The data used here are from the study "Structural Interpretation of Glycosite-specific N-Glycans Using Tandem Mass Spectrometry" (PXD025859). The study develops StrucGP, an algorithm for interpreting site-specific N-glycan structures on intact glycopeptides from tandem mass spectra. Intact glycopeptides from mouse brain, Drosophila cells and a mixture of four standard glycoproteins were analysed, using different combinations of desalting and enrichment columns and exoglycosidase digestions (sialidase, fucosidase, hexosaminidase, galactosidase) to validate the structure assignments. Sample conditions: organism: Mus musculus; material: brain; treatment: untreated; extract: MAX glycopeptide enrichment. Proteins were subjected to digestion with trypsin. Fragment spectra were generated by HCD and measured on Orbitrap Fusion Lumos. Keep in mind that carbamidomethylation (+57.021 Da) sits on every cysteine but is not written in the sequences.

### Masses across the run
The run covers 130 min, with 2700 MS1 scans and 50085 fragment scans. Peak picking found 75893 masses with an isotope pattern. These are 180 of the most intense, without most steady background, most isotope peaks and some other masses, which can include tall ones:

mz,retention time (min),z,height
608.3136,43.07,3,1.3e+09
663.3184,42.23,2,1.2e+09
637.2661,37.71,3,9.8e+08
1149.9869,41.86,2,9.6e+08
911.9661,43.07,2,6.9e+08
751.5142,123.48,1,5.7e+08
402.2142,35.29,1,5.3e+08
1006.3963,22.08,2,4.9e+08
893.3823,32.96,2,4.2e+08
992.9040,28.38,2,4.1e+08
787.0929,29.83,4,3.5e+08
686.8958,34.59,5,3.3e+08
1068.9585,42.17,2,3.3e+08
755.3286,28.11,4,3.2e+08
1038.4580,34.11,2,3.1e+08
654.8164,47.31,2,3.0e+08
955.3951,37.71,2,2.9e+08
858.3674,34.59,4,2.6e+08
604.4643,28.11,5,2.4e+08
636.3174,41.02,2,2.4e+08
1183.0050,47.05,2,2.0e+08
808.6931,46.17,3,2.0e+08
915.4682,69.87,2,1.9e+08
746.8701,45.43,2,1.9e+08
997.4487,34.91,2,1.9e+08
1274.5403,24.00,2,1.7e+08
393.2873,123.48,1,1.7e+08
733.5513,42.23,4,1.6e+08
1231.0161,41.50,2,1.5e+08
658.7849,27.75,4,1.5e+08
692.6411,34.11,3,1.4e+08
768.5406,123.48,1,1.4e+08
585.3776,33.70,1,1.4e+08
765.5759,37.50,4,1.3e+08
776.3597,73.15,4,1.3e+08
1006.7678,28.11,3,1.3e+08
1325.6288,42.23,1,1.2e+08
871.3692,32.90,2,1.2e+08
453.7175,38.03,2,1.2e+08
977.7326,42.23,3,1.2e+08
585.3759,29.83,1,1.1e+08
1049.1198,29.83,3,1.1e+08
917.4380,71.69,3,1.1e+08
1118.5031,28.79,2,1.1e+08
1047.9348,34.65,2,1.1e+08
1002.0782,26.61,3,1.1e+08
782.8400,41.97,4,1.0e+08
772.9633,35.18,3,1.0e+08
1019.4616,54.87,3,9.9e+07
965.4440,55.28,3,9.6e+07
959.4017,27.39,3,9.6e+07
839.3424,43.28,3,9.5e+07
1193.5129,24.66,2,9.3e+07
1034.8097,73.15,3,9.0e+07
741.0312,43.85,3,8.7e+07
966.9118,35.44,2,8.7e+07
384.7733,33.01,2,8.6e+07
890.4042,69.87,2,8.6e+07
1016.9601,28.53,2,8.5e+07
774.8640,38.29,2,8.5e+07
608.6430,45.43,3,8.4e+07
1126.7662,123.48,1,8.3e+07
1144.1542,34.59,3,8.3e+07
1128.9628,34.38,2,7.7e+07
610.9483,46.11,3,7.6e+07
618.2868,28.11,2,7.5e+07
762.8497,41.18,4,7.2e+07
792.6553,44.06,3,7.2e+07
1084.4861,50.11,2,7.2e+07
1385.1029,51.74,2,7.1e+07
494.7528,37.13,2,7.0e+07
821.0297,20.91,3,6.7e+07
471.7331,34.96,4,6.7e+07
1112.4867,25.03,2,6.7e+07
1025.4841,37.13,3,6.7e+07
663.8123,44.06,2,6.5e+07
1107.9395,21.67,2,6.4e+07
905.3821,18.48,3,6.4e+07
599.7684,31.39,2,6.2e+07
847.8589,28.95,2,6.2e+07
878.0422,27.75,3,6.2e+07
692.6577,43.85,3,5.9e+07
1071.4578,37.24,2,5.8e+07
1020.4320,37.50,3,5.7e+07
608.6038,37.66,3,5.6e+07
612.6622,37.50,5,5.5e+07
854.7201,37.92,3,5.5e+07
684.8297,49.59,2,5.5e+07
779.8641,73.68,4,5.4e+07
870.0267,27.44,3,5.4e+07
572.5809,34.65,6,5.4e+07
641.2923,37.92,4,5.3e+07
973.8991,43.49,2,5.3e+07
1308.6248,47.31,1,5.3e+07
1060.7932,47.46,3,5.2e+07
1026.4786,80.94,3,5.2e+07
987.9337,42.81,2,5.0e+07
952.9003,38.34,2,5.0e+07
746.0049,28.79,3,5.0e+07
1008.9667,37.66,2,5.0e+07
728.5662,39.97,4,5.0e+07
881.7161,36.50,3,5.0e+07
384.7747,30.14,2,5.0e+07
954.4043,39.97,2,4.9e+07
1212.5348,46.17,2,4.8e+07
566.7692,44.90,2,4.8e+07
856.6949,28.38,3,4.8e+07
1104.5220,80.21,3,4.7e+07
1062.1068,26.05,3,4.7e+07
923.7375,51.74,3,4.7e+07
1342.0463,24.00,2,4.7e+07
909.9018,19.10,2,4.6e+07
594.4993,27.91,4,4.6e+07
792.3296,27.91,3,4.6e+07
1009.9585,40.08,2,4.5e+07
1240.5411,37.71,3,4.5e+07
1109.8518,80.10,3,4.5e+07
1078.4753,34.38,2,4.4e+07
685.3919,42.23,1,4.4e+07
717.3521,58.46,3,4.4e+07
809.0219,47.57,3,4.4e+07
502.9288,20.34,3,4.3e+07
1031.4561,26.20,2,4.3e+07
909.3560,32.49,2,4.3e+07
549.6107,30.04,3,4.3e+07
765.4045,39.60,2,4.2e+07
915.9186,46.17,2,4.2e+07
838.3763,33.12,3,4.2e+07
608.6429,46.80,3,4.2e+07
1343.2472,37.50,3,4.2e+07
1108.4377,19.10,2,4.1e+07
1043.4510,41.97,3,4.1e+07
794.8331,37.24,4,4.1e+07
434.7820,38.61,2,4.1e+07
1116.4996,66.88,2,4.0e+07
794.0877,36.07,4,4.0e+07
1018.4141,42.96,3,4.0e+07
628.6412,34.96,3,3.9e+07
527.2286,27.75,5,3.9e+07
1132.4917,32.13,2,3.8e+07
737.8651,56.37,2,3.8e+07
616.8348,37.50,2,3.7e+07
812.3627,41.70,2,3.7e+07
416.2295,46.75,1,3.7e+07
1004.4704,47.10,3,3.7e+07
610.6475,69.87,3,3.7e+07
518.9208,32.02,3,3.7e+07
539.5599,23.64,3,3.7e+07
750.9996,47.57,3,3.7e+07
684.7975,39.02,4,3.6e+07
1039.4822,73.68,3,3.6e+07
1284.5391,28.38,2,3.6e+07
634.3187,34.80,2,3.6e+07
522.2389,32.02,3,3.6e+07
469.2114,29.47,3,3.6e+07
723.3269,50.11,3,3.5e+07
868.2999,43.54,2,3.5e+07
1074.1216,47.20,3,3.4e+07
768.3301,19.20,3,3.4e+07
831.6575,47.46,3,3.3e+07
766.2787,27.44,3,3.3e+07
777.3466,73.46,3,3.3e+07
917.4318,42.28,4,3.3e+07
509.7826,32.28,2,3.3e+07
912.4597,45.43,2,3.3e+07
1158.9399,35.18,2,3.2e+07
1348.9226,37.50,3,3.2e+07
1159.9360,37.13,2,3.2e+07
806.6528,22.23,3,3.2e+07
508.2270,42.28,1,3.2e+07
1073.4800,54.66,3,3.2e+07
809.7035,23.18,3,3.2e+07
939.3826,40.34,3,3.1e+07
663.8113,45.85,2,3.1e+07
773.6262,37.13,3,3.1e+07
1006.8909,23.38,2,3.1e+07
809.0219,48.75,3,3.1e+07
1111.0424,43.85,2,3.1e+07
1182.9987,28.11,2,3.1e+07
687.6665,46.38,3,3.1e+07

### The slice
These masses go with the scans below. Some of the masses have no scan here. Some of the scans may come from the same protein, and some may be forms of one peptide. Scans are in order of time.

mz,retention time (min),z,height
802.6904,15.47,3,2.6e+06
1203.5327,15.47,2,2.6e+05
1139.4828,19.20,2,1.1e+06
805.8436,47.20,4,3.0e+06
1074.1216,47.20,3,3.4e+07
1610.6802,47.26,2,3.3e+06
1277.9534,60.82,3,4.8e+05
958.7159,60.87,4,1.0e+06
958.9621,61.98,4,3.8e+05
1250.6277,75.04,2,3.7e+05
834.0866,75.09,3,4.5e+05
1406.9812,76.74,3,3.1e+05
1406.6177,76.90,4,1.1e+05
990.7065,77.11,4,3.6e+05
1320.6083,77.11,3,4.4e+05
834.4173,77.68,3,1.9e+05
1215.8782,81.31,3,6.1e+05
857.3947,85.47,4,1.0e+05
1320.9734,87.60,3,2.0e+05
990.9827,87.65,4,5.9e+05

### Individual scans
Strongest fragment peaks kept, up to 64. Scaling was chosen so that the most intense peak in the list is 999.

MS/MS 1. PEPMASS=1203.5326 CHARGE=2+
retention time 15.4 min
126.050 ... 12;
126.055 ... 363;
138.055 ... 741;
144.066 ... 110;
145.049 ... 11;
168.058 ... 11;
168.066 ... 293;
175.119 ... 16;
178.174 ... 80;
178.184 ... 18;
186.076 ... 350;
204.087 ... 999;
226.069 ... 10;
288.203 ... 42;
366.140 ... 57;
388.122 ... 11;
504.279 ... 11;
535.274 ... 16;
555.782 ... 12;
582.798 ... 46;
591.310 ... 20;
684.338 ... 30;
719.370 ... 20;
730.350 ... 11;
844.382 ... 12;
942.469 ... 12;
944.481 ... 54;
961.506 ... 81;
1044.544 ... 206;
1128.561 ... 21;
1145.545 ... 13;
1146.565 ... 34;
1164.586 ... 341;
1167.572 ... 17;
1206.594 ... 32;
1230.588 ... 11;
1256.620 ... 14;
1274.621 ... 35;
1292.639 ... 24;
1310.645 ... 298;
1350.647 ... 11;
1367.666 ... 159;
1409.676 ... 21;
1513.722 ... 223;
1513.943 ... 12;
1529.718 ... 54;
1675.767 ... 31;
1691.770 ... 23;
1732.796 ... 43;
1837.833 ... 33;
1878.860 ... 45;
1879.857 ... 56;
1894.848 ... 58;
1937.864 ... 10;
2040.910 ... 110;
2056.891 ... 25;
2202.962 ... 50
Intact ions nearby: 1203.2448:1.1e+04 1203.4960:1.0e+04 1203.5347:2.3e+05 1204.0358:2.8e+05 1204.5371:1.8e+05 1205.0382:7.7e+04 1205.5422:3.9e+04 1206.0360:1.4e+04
Peak labels: 138.055 -> HexNAc fragment oxonium | 144.066 -> HexNAc fragment oxonium | 168.066 -> HexNAc-2H2O oxonium | 175.119 -> y1+ | 186.076 -> HexNAc-H2O oxonium | 204.087 -> HexNAc oxonium | 288.203 -> y2+ | 366.140 -> HexHexNAc oxonium | 504.279 -> y4+ | 582.798 -> Y1++ | 591.310 -> y5+ | 684.338 -> Y2++ | 719.370 -> y6+ | 961.506 -> Y0+ | 1164.586 -> Y1+ | 1310.645 -> Y1+Fuc+ | 1367.666 -> Y2+ | 1513.722 -> Y2+Fuc+ | 1529.718 -> Y3+ | 1691.770 -> Y4+
Top candidate: KNQSSELR plus an N-glycan near 1445 Da; its composition is open
Confidence in the match: 0.90

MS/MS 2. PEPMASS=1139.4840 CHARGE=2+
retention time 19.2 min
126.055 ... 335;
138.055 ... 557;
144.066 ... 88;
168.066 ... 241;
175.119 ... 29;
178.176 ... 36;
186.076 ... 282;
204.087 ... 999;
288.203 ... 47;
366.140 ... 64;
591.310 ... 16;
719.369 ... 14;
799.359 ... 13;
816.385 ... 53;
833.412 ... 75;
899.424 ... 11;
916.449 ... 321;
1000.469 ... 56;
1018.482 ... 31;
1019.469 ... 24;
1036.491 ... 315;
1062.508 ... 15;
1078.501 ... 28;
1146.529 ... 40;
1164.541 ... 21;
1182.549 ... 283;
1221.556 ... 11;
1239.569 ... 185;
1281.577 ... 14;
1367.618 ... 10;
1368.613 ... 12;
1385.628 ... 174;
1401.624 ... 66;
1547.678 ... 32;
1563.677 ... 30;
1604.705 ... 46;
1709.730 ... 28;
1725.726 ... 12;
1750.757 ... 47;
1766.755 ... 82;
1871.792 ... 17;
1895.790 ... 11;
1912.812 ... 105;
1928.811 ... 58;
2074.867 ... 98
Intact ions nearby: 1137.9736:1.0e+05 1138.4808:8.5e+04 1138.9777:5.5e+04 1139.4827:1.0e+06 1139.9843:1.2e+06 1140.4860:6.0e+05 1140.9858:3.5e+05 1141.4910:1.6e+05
Peak labels: 138.055 -> HexNAc fragment oxonium | 144.066 -> HexNAc fragment oxonium | 168.066 -> HexNAc-2H2O oxonium | 175.119 -> y1+ | 186.076 -> HexNAc-H2O oxonium | 204.087 -> HexNAc oxonium | 288.203 -> y2+ | 366.140 -> HexHexNAc oxonium | 591.310 -> y5+ | 719.369 -> y6+ | 833.412 -> Y0+ | 1036.491 -> Y1+ | 1182.549 -> Y1+Fuc+ | 1239.569 -> Y2+ | 1385.628 -> Y2+Fuc+ | 1401.624 -> Y3+ | 1563.677 -> Y4+ | 1725.726 -> Y5+
Top candidate: N(+1444.53)QSSELR
Confidence in the match: 0.90

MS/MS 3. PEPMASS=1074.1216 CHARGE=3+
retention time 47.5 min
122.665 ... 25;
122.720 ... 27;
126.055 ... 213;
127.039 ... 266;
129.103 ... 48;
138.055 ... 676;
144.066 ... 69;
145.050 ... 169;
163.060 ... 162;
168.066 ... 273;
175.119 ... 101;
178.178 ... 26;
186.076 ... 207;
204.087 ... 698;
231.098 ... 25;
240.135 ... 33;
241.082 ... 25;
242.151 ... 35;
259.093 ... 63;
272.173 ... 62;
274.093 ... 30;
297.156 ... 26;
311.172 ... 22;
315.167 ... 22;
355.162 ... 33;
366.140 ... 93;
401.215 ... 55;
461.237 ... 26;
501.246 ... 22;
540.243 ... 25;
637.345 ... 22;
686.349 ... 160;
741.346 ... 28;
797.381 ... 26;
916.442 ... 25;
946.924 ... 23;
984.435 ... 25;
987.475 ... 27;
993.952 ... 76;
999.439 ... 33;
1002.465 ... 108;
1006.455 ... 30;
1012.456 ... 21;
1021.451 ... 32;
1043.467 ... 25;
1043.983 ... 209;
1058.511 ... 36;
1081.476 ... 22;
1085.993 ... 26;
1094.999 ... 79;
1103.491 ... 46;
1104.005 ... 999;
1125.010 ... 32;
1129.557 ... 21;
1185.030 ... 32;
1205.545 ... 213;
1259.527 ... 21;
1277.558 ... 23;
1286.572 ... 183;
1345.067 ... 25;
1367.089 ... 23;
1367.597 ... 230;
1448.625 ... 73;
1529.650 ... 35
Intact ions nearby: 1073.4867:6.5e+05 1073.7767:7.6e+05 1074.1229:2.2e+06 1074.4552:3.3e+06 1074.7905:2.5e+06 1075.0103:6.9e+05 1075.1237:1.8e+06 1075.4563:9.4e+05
Peak labels: 138.055 -> HexNAc fragment oxonium | 144.066 -> HexNAc fragment oxonium | 168.066 -> HexNAc-2H2O oxonium | 175.119 -> y1+ | 186.076 -> HexNAc-H2O oxonium | 204.087 -> HexNAc oxonium | 297.156 -> b4-H2O+ | 315.167 -> b4+ | 366.140 -> HexHexNAc oxonium | 401.215 -> y3+ | 501.246 -> b5+ | 637.345 -> y5-NH3+ | 797.381 -> y6-NH3+ | 1002.465 -> Y0++ | 1012.456 -> y8-NH3+ | 1104.005 -> Y1++ | 1205.545 -> Y2++ | 1259.527 -> y10-NH3+ | 1286.572 -> Y3++ | 1367.597 -> Y4++ | 1448.625 -> Y5++
Top candidate: GGSLWLN(+1216.42)CSTNCPRPER
Confidence in the match: 0.90

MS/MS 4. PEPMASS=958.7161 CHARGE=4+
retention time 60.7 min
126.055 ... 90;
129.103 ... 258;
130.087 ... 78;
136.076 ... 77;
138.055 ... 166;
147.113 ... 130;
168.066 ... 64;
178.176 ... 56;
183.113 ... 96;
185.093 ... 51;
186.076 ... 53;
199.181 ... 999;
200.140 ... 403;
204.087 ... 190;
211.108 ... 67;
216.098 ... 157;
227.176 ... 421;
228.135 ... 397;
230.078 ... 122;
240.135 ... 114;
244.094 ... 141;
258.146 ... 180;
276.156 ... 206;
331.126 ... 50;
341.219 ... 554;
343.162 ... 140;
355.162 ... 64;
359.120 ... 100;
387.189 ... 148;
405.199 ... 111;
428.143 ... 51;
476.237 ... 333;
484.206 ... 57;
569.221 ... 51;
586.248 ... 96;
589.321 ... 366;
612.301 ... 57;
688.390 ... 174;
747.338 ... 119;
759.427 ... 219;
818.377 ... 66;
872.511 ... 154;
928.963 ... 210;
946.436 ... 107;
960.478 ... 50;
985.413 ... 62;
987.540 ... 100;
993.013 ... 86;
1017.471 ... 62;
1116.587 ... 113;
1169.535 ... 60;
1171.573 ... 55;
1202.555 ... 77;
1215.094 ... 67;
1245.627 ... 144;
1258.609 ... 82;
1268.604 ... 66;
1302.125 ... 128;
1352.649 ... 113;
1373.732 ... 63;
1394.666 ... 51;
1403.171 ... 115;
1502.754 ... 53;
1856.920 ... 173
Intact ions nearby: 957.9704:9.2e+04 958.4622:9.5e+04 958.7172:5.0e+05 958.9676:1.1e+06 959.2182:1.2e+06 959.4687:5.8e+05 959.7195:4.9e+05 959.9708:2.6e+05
Peak labels: 129.103 -> y1-H2O+ | 130.087 -> y1-NH3+ | 147.113 -> y1+ | 199.181 -> a2+ | 200.140 -> internal IN-CO | 216.098 -> internal SQ | 227.176 -> b2+ | 228.135 -> internal IN | 230.078 -> internal DN | 244.094 -> internal NE | 258.146 -> y2-H2O+ | 276.156 -> y2+ | 331.126 -> internal NES | 341.219 -> b3+ | 343.162 -> internal NLD | 355.162 -> internal PEQ | 359.120 -> internal DNE | 387.189 -> y3-H2O+ | 405.199 -> y3+ | 476.237 -> y4+ | 484.206 -> internal PEQE | 589.321 -> y5+ | 612.301 -> internal PEQEK | 688.390 -> y6+ | 759.427 -> y7+ | 872.511 -> y8+ | 928.963 -> y16++ | 987.540 -> y9+ | 993.013 -> y17++ | 1116.587 -> y10+ | 1171.573 -> y20++ | 1202.555 -> y32+++ | 1215.094 -> y21++ | 1245.627 -> y11+ | 1258.609 -> y22++ | 1302.125 -> y23++ | 1352.649 -> y24++ | 1373.732 -> y12+ | 1394.666 -> y25-NH3++ | 1403.171 -> y25++ | 1502.754 -> y13+ | 1856.920 -> y16+
Top candidate: IINLDNESQTTSSSNNEKPEQEKEEDIAVLAEEK
Confidence in the match: 0.99

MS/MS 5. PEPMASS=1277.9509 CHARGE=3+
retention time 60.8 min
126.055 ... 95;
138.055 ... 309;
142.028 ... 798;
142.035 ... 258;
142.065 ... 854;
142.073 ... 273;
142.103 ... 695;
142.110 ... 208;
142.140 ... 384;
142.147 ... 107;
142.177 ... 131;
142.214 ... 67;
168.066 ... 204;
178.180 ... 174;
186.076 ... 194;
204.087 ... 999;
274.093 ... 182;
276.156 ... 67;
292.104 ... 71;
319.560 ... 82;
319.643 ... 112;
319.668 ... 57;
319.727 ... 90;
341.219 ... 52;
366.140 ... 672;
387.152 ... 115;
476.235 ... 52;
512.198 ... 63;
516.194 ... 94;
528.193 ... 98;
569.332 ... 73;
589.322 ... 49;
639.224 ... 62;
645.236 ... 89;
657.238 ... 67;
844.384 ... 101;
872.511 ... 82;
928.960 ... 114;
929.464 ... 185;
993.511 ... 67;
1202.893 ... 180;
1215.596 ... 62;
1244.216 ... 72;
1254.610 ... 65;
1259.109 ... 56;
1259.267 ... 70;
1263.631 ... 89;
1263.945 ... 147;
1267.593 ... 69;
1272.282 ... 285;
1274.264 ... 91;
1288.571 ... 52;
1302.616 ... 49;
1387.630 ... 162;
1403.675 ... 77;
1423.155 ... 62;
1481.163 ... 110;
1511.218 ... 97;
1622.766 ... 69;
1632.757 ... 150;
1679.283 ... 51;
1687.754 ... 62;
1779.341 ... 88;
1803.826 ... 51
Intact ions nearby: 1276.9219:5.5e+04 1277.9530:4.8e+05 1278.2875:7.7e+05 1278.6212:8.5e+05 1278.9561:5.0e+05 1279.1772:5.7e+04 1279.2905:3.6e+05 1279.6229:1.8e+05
Same neutral mass as scan 4, at another charge and at about the same time. Shared peaks include scan 4's b3+, y2+, y4+, y5+, y8+ and y16++.
Peak labels: 276.156 -> y2+ | 341.219 -> b3+ | 476.235 -> y4+ | 569.332 -> b5+ | 589.322 -> y5+ | 872.511 -> y8+ | 928.960 -> y16++ | 929.464 -> y16++ isotope | 1272.282 -> precursor-NH3+++ | 1403.675 -> b13+ | 1423.155 -> b25++
Top candidate: IINLDNESQTTSSSNNEKPEQEKEEDIAVLAEEK
Confidence in the match: 0.90

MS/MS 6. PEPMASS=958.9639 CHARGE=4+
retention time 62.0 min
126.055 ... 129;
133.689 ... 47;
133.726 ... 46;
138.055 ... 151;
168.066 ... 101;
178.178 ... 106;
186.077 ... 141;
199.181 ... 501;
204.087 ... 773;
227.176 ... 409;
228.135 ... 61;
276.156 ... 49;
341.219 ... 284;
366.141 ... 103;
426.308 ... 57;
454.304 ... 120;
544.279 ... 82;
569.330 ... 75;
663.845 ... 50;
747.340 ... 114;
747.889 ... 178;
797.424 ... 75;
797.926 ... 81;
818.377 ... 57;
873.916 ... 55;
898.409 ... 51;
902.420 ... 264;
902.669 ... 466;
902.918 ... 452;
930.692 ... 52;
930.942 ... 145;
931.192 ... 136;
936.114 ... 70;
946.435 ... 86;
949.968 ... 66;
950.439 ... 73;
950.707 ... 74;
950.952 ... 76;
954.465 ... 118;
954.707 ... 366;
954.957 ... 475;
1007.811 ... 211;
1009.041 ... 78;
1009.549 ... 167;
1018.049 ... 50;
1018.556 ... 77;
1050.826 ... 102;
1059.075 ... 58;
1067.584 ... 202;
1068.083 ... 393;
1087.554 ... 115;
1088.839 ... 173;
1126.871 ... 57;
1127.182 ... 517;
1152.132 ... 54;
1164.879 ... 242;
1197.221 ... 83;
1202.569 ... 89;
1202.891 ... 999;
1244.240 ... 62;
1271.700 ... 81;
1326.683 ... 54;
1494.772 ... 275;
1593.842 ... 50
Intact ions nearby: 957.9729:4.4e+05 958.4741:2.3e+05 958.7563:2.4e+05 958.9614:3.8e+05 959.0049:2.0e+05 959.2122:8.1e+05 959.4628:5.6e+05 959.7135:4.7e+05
Peak labels: 199.181 -> a2+ | 227.176 -> b2+ | 276.156 -> y2+ | 341.219 -> b3+ | 426.308 -> a4+ | 454.304 -> b4+ | 544.279 -> y14+++ | 569.330 -> b5+ | 954.465 -> precursor-NH3++++ | 1202.569 -> y32+++
Top candidate: IINLDNESQTTSSSNNEKPEQEKEEDIAVLAEEK with an M+1 precursor
Confidence in the match: 0.10
Could also be: IINLDNESQTTSSSNN(+0.98)EKPEQEKEEDIAVLAEEK (0.10); IINLDNESQTTSSSN(+0.98)NEKPEQEKEEDIAVLAEEK (0.10); IINLDN(+0.98)ESQTTSSSNNEKPEQEKEEDIAVLAEEK (0.10); other (0.60)

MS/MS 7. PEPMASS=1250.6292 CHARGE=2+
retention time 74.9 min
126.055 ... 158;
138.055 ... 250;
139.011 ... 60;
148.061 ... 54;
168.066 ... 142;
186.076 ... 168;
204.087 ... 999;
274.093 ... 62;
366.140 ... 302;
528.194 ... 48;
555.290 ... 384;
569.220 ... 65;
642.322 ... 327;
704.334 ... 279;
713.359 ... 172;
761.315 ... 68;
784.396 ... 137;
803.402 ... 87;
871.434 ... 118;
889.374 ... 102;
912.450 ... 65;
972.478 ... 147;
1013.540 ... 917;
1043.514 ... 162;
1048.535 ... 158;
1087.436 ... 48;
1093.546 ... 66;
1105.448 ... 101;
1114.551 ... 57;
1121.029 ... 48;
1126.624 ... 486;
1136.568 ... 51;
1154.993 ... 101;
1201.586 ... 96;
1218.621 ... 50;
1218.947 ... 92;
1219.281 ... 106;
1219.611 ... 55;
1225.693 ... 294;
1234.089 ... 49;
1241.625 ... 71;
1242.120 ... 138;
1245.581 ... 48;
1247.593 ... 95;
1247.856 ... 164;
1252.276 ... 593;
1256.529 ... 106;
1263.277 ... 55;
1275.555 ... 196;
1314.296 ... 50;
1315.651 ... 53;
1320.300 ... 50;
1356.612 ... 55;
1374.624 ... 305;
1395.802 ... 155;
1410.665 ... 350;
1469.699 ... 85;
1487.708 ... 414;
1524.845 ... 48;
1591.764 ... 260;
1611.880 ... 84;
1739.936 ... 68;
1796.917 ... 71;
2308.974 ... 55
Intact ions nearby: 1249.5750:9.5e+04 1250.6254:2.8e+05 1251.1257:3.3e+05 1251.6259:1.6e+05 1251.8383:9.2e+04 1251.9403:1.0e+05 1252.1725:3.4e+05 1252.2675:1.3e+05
Peak labels: 704.334 -> y7+ | 761.315 -> b7+ | 803.402 -> y8+ | 889.374 -> b9+ | 1013.540 -> y10+ | 1087.436 -> b11-H2O+ | 1105.448 -> b11+ | 1126.624 -> y11+ | 1136.568 -> y23++ | 1225.693 -> y12+ | 1241.625 -> precursor-H2O++ | 1242.120 -> precursor-NH3++ | 1275.555 -> b13+ | 1356.612 -> b14-H2O+ | 1374.624 -> b14+ | 1395.802 -> y14+ | 1469.699 -> b15-H2O+ | 1487.708 -> b15+ | 1524.845 -> y15+ | 1611.880 -> y16+ | 1739.936 -> y18+ | 1796.917 -> b18+
Top candidate: VECVGSEGASEGIVLPLVSSNSGPR
Confidence in the match: 0.90

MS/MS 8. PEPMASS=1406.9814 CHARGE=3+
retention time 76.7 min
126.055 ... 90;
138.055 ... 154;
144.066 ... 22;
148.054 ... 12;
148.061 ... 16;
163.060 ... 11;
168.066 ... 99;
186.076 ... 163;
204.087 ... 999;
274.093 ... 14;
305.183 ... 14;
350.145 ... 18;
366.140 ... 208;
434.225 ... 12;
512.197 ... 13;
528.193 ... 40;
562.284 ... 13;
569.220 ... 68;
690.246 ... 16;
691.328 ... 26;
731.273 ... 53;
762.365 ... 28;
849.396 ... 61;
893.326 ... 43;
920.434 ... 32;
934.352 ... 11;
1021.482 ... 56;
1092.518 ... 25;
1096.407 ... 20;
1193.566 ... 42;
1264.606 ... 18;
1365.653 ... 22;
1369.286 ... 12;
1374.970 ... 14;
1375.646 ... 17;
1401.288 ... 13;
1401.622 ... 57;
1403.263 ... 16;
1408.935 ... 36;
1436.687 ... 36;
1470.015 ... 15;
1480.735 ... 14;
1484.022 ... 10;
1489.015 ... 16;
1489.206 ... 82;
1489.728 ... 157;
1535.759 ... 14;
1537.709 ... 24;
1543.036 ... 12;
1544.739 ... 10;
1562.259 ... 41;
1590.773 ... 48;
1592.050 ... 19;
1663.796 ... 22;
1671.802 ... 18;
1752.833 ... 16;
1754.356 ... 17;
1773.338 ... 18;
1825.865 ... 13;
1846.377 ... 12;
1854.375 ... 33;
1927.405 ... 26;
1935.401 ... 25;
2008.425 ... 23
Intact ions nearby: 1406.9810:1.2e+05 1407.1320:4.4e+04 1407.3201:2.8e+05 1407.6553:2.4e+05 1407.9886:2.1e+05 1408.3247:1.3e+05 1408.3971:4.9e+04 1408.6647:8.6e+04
Peak labels: 138.055 -> HexNAc fragment oxonium | 144.066 -> HexNAc fragment oxonium | 168.066 -> HexNAc-2H2O oxonium | 186.076 -> HexNAc-H2O oxonium | 204.087 -> HexNAc oxonium | 305.183 -> y3+ | 366.140 -> HexHexNAc oxonium | 434.225 -> y4+ | 512.197 -> HexHexNAcFuc oxonium | 528.193 -> Hex2HexNAc oxonium | 562.284 -> y5+ | 691.328 -> y6+ | 762.365 -> y7+ | 849.396 -> y8+ | 920.434 -> y9+ | 1021.482 -> y10+ | 1092.518 -> y11+ | 1193.566 -> y12+ | 1264.606 -> y13+ | 1365.653 -> y14+ | 1436.687 -> y15+ | 1535.759 -> y16+ | 1562.259 -> Y1+Fuc++ | 1590.773 -> Y2++ | 1663.796 -> Y2+Fuc++ | 1671.802 -> Y3++ | 1752.833 -> Y4++
Top candidate: LNPN(+1444.53)VTLDGDSLVATATATASAEQEGTK
Confidence in the match: 0.90

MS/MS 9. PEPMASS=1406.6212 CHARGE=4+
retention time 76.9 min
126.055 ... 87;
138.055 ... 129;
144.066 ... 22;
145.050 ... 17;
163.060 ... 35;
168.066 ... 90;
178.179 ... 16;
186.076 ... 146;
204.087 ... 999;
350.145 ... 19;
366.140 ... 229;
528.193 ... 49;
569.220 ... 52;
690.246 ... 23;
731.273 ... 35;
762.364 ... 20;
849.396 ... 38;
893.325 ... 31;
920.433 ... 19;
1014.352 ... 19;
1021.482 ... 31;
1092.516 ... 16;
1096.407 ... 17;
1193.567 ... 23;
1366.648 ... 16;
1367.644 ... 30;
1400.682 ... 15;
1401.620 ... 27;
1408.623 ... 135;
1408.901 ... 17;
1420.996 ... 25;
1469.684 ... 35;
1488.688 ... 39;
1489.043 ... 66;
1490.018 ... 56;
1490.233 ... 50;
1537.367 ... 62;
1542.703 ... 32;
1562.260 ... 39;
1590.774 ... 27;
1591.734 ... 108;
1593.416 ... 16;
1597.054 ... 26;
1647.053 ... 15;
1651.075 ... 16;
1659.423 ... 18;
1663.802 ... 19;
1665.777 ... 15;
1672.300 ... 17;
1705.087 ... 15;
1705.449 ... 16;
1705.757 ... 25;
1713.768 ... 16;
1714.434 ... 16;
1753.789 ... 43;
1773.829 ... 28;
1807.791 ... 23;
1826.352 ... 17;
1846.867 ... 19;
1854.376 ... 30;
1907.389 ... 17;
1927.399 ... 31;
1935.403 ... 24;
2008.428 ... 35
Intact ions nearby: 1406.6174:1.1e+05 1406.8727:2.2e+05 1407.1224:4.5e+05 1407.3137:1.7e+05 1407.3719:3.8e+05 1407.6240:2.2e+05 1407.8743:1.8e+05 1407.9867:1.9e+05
Peak labels: 138.055 -> HexNAc fragment oxonium | 144.066 -> HexNAc fragment oxonium | 168.066 -> HexNAc-2H2O oxonium | 186.076 -> HexNAc-H2O oxonium | 204.087 -> HexNAc oxonium | 366.140 -> HexHexNAc oxonium | 528.193 -> Hex2HexNAc oxonium | 762.364 -> y7+ | 849.396 -> y8+ | 920.433 -> y9+ | 1021.482 -> y10+ | 1092.516 -> y11+ | 1193.567 -> y12+ | 1562.260 -> Y1+Fuc++ | 1590.774 -> Y2++ | 1663.802 -> Y2+Fuc++
Top candidate: LNPNVTLDGDSLVATATATASAEQEGTK, glycosylated (about 2848 Da of glycan, composition uncertain), taking the precursor as the M+1 isotope peak
Confidence in the match: 0.90

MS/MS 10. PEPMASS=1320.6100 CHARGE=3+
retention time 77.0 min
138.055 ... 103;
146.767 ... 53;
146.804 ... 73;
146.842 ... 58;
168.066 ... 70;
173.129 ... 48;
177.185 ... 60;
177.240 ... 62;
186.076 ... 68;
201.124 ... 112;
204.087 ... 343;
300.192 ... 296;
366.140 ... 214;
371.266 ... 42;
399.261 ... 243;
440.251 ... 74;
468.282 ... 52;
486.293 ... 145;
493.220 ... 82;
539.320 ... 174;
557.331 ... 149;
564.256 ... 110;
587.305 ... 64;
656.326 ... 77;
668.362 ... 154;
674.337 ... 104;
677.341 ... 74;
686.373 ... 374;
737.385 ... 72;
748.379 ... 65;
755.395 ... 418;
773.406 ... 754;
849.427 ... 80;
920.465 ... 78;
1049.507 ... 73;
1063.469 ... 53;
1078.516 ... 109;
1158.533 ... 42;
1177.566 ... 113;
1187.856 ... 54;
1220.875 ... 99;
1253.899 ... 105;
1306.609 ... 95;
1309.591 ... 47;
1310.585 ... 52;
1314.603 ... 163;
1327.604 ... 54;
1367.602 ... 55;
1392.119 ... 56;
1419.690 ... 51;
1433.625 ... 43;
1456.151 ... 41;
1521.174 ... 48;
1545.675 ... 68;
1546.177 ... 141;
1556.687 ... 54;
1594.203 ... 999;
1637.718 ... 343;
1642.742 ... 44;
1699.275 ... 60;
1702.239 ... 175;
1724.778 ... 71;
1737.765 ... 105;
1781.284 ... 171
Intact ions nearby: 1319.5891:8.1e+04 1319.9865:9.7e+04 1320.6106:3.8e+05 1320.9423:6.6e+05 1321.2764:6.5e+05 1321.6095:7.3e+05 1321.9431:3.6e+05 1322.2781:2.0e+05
Peak labels: 173.129 -> a2+ | 201.124 -> b2+ | 300.192 -> b3+ | 371.266 -> a4+ | 399.261 -> b4+ | 468.282 -> b5-H2O+ | 486.293 -> b5+ | 493.220 -> y4+ | 539.320 -> b6-H2O+ | 557.331 -> b6+ | 564.256 -> y5+ | 668.362 -> b7-H2O+ | 677.341 -> y6+ | 686.373 -> b7+ | 748.379 -> y7+ | 755.395 -> b8-H2O+ | 773.406 -> b8+ | 849.427 -> y8+ | 920.465 -> y9+ | 1049.507 -> y10+ | 1063.469 -> b20++ | 1078.516 -> y20++ | 1158.533 -> y21++ | 1177.566 -> y12+ | 1220.875 -> y34+++ | 1253.899 -> y35+++ | 1306.609 -> y13+ | 1314.603 -> precursor-H2O+++ | 1327.604 -> b24++ | 1367.602 -> y25++ | 1392.119 -> b25++ | 1419.690 -> y14+ | 1456.151 -> b27++ | 1545.675 -> y28++ | 1546.177 -> y28++ isotope | 1594.203 -> y29++ | 1637.718 -> y30++ | 1702.239 -> y31++ | 1737.765 -> y32++ | 1781.284 -> y33++
Top candidate: TVVVSAESPPQMDESSCPSHQTWLEGAEATALACSAR
Confidence in the match: 0.99

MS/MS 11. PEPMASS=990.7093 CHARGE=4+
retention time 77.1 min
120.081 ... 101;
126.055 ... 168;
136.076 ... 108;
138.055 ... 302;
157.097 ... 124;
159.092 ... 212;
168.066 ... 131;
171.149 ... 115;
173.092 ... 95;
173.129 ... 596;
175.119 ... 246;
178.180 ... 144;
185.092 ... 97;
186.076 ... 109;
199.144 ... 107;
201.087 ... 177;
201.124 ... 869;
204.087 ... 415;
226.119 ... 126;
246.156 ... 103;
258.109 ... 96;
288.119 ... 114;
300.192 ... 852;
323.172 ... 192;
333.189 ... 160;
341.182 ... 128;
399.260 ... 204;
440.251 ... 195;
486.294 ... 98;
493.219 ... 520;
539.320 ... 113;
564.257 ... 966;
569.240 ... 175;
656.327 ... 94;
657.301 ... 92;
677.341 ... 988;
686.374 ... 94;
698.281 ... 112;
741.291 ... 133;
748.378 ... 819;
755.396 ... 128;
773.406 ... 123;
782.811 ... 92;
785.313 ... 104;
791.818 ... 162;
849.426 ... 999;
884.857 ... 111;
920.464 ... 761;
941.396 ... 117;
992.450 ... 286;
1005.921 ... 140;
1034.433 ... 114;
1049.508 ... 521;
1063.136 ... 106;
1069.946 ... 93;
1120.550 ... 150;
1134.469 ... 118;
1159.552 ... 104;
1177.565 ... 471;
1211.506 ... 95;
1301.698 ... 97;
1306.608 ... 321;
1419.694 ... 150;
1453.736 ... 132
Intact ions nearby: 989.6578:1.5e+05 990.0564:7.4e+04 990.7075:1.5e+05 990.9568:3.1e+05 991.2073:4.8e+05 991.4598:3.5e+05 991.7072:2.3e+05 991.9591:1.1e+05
The same neutral mass as scan 10, at another charge and at about the same time. The peaks in common include that scan's y6+, y7+, y8+, y9+, y10+, y12+, y13+ and y14+.
Peak labels: 157.097 -> internal SP-CO | 159.092 -> imm(W) | 171.149 -> internal VV-CO | 173.092 -> internal AT | 173.129 -> a2+ | 175.119 -> y1+ | 185.092 -> internal SP | 199.144 -> internal VV | 201.087 -> internal AE | 201.124 -> b2+ | 226.119 -> internal PQ | 246.156 -> y2+ | 258.109 -> internal EGA | 288.119 -> internal SAE | 300.192 -> b3+ | 323.172 -> internal PPQ | 333.189 -> y3+ | 399.260 -> b4+ | 486.294 -> b5+ | 493.219 -> y4+ | 539.320 -> b6-H2O+ | 564.257 -> y5+ | 569.240 -> internal PPQMD | 677.341 -> y6+ | 686.374 -> b7+ | 698.281 -> internal PPQMDE | 748.378 -> y7+ | 755.396 -> b8-H2O+ | 773.406 -> b8+ | 849.426 -> y8+ | 920.464 -> y9+ | 1049.508 -> y10+ | 1063.136 -> y29+++ | 1120.550 -> y11+ | 1159.552 -> y12-H2O+ | 1177.565 -> y12+ | 1306.608 -> y13+ | 1419.694 -> y14+
Top candidate: TVVVSAESPPQMDESSCPSHQTWLEGAEATALACSAR
Confidence in the match: 0.99

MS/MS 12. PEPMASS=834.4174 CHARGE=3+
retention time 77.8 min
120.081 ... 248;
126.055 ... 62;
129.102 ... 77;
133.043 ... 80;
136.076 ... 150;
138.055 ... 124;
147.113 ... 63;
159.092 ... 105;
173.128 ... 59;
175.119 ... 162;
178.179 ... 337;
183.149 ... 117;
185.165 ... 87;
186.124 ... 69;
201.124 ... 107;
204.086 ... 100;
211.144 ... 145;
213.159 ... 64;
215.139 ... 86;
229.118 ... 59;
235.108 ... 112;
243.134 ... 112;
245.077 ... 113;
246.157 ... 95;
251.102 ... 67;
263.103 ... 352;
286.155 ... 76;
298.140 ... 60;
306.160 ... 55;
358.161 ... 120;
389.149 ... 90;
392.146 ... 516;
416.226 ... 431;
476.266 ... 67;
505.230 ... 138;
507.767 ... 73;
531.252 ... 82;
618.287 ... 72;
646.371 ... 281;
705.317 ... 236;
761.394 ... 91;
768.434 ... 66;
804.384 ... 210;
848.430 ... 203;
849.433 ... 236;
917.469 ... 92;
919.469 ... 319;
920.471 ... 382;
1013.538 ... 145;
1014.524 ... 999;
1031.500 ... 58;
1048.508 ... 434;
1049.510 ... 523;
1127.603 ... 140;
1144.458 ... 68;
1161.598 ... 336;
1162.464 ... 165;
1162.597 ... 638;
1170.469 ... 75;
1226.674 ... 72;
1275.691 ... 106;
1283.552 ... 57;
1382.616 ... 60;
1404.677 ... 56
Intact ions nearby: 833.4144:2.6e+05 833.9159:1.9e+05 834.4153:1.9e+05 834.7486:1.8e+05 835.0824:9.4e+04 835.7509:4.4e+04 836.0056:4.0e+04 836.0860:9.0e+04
Against scan 7, this peptide measures about 0.99 Da heavier. Moved by the same mass: scan 7's y7+ to 705.317, y8+ to 804.384, y10+ to 1014.524, y11+ to 1127.603, y12+ to 1226.674.
Peak labels: 133.043 -> imm(C(cam)) | 175.119 -> y1+ | 201.124 -> a2+ | 229.118 -> b2+ | 389.149 -> b3+ | 416.226 -> y4+ | 507.767 -> y10++ | 531.252 -> y5+ | 618.287 -> y6+ | 705.317 -> y7+ | 804.384 -> y8+ | 917.469 -> y9+ | 1014.524 -> y10+ | 1127.603 -> y11+ | 1144.458 -> b12-H2O+ | 1162.464 -> b12+ | 1226.674 -> y12+
Top candidate: VECVGSEGASEGIVLPLVSSN(+0.98)SGPR
Confidence in the match: 0.99

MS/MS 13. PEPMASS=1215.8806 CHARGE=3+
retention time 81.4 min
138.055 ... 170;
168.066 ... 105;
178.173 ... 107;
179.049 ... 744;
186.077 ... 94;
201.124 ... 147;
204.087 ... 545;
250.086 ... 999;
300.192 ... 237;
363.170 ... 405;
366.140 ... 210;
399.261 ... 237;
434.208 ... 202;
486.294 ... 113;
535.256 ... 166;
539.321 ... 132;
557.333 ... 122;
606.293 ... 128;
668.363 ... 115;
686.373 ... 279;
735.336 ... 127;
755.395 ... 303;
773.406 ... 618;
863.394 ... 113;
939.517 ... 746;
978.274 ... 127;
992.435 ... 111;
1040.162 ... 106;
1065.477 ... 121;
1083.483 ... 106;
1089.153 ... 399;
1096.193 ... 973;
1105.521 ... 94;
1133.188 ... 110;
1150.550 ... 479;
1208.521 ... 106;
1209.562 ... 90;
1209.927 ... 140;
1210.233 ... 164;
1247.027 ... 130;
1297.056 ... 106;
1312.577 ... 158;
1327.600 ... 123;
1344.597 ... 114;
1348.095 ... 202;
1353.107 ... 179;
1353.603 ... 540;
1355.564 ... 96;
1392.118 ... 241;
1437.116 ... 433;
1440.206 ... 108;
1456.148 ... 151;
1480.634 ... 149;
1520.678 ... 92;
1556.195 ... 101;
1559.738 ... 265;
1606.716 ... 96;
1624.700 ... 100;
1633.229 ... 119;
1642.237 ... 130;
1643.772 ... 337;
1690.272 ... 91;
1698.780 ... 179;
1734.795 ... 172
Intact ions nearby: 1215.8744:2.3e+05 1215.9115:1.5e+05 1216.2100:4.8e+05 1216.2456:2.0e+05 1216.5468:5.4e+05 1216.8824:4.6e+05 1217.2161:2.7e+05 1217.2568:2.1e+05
Against scan 11, the neutral mass is about 314.19 Da lighter. Recurring here: scan 11's b2+, b3+, b4+, b5+, b7+ and b8+. Shifted by that mass: scan 11's y10+ to 735.336 (y7+ here), y12+ to 863.394 (y9+ here), y13+ to 992.435 (y10+ here), y14+ to 1105.521 (y11+ here).
Peak labels: 179.049 -> y1+ | 201.124 -> b2+ | 250.086 -> y2+ | 300.192 -> b3+ | 363.170 -> y3+ | 399.261 -> b4+ | 434.208 -> y4+ | 486.294 -> b5+ | 535.256 -> y5+ | 539.321 -> b6-H2O+ | 557.333 -> b6+ | 606.293 -> y6+ | 668.363 -> b7-H2O+ | 686.373 -> b7+ | 735.336 -> y7+ | 755.395 -> b8-H2O+ | 773.406 -> b8+ | 863.394 -> y9+ | 992.435 -> y10+ | 1105.521 -> y11+ | 1327.600 -> b24++ | 1392.118 -> b25++ | 1437.116 -> y26++ | 1456.148 -> b27++ | 1480.634 -> y27++ | 1556.195 -> b29++ | 1606.716 -> b30++ | 1633.229 -> b31-H2O++ | 1642.237 -> b31++ | 1690.272 -> b32-NH3++ | 1698.780 -> b32++
Top candidate: TVVVSAESPPQMDESSCPSHQTWLEGAEATALAC
Confidence in the match: 0.99

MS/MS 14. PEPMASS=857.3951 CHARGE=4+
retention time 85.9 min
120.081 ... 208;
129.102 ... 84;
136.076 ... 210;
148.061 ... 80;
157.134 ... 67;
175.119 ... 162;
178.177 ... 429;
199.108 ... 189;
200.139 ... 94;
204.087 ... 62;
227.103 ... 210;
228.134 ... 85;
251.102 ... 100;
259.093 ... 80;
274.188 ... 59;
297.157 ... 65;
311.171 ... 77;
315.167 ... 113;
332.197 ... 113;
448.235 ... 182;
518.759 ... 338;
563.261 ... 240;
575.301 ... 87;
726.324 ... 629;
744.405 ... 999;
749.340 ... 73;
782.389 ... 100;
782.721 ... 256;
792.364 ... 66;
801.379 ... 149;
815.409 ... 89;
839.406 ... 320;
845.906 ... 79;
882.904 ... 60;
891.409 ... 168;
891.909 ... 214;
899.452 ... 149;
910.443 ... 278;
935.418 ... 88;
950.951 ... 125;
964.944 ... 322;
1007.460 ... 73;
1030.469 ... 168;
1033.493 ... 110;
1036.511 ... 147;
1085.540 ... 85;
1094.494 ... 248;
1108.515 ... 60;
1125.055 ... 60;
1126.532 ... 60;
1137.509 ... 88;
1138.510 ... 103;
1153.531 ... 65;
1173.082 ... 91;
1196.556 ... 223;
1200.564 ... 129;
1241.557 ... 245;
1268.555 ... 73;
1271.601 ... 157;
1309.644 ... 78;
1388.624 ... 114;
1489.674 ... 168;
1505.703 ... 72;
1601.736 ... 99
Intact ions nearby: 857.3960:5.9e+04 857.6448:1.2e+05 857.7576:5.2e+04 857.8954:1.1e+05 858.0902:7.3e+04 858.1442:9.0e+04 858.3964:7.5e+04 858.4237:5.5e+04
Peak labels: 120.081 -> imm(F) | 136.076 -> imm(Y) | 175.119 -> y1+ | 274.188 -> y2+ | 744.405 -> y6+ | 782.389 -> y20+++ | 782.721 -> y20+++ isotope | 1033.493 -> y9+ | 1173.082 -> y20++ | 1196.556 -> y10+ | 1309.644 -> y11+
Top candidate: AAQFAT(+79.97)ADPEPPLEELGYHIYSSDPPFEVR
Confidence in the match: 0.40
Could also be: AAQFATADPEPPLEELGY(+79.97)HIYSSDPPFEVR (0.20); other (0.40)
Positional isomers that this scan does not fully resolve.

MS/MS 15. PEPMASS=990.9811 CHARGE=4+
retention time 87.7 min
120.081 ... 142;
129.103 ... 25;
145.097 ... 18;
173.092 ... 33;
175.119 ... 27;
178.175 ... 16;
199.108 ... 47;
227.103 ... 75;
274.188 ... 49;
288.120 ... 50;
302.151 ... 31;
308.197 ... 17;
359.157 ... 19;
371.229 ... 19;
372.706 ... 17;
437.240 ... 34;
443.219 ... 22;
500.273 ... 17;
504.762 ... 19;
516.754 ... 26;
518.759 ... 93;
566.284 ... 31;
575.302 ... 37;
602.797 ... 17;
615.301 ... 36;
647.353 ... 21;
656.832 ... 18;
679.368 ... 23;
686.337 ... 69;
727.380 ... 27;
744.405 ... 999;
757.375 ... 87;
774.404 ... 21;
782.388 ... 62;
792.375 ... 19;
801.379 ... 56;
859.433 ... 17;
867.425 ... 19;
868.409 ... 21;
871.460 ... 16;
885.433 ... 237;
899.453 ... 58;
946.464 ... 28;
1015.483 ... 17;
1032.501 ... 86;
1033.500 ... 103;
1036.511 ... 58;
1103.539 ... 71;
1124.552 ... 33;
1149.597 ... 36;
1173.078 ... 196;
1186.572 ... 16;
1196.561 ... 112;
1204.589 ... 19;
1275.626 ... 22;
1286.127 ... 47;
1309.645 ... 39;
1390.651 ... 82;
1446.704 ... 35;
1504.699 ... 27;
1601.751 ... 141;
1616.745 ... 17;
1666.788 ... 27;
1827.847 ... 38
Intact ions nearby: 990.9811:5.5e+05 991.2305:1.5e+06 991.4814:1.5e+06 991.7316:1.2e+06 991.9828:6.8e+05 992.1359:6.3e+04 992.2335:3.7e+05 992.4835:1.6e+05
Peak labels: 120.081 -> imm(F) | 145.097 -> internal AT-CO | 173.092 -> internal AT | 175.119 -> y1+ | 199.108 -> internal PE-CO | 227.103 -> internal PE | 274.188 -> y2+ | 288.120 -> internal TAD | 308.197 -> internal PPL | 359.157 -> internal ATAD | 371.229 -> b3+ | 372.706 -> y6++ | 437.240 -> internal EPPL | 443.219 -> b8++ | 500.273 -> b4+ | 516.754 -> b9++ | 566.284 -> internal PPLEE | 602.797 -> b11++ | 615.301 -> b5+ | 647.353 -> y5+ | 679.368 -> internal PPLEEL | 686.337 -> b6+ | 727.380 -> y6-NH3+ | 744.405 -> y6+ | 757.375 -> b7+ | 782.388 -> y20+++ | 859.433 -> y7+ | 867.425 -> b8-H2O+ | 868.409 -> b8-NH3+ | 885.433 -> b8+ | 946.464 -> y8+ | 1015.483 -> b9-NH3+ | 1032.501 -> b9+ | 1033.500 -> y9+ | 1103.539 -> b10+ | 1124.552 -> y19++ | 1173.078 -> y20++ | 1186.572 -> b11-H2O+ | 1196.561 -> y10+ | 1204.589 -> b11+ | 1275.626 -> b12+ | 1286.127 -> y22++ | 1309.645 -> y11+ | 1390.651 -> b13+ | 1446.704 -> y12+ | 1616.745 -> b15+ | 1666.788 -> y14+
Top candidate: KEIEDAAQFATADPEPPLEELGYHIYSSDPPFEVR
Confidence in the match: 0.99

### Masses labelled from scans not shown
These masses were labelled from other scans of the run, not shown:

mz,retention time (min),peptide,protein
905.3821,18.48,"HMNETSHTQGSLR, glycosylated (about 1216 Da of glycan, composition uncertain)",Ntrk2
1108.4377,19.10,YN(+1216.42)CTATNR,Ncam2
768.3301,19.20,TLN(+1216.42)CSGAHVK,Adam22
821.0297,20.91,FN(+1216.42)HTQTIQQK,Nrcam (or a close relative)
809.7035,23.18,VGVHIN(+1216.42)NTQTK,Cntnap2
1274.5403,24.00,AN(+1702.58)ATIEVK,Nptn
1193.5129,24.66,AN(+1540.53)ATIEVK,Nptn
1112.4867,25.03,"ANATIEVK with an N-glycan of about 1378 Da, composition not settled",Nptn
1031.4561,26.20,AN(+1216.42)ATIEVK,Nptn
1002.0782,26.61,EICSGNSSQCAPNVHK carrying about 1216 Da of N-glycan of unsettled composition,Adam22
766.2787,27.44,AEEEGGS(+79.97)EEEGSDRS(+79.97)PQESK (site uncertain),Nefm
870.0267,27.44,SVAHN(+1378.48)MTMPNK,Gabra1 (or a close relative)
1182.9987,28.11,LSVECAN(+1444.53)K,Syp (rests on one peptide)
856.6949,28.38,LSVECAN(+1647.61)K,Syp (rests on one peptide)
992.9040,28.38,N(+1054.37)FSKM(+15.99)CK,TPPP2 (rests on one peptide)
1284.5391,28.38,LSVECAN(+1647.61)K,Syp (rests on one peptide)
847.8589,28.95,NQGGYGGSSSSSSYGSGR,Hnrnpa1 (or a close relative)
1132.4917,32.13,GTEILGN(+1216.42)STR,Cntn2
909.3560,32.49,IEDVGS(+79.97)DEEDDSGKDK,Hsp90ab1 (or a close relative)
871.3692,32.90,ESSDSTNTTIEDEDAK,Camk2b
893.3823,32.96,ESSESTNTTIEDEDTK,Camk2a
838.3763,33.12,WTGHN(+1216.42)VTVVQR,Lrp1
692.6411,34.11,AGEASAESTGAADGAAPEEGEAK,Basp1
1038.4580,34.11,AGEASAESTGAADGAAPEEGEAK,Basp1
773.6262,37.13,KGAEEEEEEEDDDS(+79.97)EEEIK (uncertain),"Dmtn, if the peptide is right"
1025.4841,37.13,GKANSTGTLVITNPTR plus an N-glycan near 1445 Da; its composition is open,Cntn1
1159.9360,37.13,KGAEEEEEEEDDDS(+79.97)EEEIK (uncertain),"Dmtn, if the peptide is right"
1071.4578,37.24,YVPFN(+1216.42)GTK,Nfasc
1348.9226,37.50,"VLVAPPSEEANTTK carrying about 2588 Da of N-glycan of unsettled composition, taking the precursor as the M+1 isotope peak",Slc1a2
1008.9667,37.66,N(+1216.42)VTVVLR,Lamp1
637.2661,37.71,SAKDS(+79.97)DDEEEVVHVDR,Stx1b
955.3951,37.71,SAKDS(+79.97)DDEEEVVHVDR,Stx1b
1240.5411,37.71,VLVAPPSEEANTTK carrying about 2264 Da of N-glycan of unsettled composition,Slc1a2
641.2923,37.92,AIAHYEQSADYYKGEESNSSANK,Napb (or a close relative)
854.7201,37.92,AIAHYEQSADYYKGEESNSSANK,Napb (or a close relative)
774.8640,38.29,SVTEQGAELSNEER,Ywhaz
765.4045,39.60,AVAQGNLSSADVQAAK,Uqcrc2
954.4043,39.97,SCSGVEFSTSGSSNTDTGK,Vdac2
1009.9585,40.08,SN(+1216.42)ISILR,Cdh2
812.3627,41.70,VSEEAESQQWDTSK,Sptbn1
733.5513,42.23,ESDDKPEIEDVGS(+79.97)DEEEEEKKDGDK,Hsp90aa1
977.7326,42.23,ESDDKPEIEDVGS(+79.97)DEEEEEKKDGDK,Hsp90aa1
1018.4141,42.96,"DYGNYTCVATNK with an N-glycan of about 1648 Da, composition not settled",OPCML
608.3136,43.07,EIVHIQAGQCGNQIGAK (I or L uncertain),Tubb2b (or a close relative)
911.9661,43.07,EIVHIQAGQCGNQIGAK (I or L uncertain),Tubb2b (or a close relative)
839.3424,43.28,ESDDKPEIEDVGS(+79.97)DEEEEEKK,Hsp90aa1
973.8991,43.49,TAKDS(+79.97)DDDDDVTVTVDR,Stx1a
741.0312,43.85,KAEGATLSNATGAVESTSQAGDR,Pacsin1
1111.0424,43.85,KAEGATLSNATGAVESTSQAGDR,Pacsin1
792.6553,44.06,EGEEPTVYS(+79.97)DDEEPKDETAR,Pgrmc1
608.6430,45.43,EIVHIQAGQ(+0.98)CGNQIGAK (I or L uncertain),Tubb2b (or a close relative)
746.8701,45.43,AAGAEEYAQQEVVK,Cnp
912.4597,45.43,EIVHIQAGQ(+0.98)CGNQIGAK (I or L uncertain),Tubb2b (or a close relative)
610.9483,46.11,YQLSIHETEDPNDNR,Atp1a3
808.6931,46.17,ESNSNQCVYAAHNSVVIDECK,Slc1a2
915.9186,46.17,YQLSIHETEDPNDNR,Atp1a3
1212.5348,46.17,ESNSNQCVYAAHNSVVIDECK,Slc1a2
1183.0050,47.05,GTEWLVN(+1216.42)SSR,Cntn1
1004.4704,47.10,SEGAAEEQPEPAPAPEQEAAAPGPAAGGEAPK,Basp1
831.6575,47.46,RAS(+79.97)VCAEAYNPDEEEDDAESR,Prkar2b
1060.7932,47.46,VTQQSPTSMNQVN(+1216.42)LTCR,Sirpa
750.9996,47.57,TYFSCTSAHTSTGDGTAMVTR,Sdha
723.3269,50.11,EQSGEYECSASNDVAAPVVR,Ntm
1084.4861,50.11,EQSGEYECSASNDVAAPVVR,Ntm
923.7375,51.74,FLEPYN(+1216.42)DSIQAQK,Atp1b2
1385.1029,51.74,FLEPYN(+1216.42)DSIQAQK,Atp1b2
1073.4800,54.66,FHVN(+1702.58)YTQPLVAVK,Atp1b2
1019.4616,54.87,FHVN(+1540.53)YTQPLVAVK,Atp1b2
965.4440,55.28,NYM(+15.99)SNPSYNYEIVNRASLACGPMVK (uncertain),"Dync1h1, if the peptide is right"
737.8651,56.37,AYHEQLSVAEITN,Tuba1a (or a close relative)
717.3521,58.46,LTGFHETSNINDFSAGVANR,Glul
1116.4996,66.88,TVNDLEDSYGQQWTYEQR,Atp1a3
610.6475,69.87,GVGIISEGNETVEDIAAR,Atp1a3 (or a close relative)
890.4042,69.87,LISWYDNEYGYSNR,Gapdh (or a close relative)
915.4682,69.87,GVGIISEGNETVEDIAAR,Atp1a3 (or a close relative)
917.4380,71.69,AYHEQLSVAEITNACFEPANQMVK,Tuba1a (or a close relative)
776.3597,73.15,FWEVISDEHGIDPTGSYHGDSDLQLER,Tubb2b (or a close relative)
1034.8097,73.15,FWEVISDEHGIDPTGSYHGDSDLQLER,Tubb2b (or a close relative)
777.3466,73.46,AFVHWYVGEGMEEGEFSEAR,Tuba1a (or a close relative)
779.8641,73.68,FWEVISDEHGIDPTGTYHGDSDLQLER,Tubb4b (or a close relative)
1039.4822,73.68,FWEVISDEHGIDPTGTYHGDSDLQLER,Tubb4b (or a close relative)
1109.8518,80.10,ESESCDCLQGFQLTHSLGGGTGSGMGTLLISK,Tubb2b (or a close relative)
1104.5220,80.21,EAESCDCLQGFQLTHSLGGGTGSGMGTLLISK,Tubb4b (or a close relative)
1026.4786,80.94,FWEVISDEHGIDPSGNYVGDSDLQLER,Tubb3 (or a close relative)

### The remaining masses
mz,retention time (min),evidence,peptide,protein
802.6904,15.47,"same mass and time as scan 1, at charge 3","KNQSSELR with an N-glycan of about 1445 Da, composition not settled",Icam5
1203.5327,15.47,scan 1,"KNQSSELR with an N-glycan of about 1445 Da, composition not settled",Icam5
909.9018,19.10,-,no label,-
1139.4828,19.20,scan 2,N(+1444.53)QSSELR,Icam5
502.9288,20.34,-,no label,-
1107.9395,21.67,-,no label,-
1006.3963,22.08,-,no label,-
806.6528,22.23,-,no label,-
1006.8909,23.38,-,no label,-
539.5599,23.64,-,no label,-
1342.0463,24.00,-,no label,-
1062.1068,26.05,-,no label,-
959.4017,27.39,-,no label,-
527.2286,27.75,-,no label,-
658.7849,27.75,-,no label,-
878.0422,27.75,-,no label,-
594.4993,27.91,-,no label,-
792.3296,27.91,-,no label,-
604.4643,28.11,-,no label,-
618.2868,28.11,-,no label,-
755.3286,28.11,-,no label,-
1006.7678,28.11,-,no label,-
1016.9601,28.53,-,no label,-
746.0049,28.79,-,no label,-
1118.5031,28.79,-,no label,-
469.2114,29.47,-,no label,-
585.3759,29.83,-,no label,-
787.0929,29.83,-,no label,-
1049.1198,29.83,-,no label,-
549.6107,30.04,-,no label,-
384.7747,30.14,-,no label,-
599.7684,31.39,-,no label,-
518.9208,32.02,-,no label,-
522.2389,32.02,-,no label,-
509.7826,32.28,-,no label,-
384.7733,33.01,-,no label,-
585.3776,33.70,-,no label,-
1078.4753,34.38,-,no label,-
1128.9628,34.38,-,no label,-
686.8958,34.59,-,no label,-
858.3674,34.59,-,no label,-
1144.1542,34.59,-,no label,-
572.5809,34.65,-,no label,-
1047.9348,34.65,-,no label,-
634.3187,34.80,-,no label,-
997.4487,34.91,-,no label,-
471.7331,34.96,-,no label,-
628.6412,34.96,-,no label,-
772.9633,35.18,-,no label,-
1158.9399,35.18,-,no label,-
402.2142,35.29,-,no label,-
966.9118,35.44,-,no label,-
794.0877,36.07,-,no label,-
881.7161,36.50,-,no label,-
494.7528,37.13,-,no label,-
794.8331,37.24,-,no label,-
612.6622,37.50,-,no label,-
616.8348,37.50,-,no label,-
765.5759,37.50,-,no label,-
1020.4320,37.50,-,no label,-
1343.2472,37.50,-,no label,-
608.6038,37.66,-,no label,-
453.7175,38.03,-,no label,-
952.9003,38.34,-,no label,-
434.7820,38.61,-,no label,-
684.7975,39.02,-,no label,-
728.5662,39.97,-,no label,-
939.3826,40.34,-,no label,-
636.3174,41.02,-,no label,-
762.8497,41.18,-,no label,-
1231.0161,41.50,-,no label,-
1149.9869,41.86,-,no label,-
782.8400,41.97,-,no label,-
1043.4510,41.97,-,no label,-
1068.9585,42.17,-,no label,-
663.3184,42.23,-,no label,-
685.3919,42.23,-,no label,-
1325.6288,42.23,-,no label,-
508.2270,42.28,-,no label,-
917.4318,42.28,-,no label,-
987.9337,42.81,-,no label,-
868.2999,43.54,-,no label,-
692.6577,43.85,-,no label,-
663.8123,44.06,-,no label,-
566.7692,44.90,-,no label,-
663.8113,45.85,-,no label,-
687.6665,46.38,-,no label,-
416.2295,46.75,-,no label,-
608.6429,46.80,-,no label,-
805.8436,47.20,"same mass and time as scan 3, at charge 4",GGSLWLN(+1216.42)CSTNCPRPER,Icam5
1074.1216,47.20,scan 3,GGSLWLN(+1216.42)CSTNCPRPER,Icam5
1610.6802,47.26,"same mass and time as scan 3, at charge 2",GGSLWLN(+1216.42)CSTNCPRPER,Icam5
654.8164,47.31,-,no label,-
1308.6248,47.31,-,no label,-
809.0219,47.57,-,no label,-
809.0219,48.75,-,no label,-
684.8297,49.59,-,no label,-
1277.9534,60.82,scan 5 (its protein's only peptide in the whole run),IINLDNESQTTSSSNNEKPEQEKEEDIAVLAEEK,Wdr48 (rests on one peptide)
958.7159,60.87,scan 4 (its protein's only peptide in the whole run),IINLDNESQTTSSSNNEKPEQEKEEDIAVLAEEK,Wdr48 (rests on one peptide)
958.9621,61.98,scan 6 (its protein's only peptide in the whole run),IINLDNESQTTSSSNNEKPEQEKEEDIAVLAEEK with an M+1 precursor (only a guess),"Wdr48, if the peptide is right (rests on one peptide)"
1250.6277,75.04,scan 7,VECVGSEGASEGIVLPLVSSNSGPR,Icam5
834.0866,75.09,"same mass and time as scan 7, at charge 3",VECVGSEGASEGIVLPLVSSNSGPR,Icam5
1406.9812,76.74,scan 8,LNPN(+1444.53)VTLDGDSLVATATATASAEQEGTK,Icam5
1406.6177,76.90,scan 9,"LNPNVTLDGDSLVATATATASAEQEGTK carrying about 2848 Da of N-glycan of unsettled composition, taking the precursor as the M+1 isotope peak",Icam5
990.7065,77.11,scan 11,TVVVSAESPPQMDESSCPSHQTWLEGAEATALACSAR,Icam5
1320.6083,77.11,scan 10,TVVVSAESPPQMDESSCPSHQTWLEGAEATALACSAR,Icam5
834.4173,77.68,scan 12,VECVGSEGASEGIVLPLVSSN(+0.98)SGPR,Icam5
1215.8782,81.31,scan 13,TVVVSAESPPQMDESSCPSHQTWLEGAEATALAC,Icam5
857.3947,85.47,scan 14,AAQFAT(+79.97)ADPEPPLEELGYHIYSSDPPFEVR (only a guess),"Pdha1, if the peptide is right"
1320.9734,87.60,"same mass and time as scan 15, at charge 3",KEIEDAAQFATADPEPPLEELGYHIYSSDPPFEVR,Pdha1
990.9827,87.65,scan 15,KEIEDAAQFATADPEPPLEELGYHIYSSDPPFEVR,Pdha1
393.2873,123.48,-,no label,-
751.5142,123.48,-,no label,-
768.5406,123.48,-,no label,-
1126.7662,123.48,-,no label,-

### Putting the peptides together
- Scans 1, 2, 3, 7, 8, 9, 10, 11, 12 and 13: 7 peptides of Intercellular adhesion molecule 5 (Icam5, Q60625). These scans cover residues 48-64, 271-298, 396-403, 605-629 and 656-692 of its 917 residues.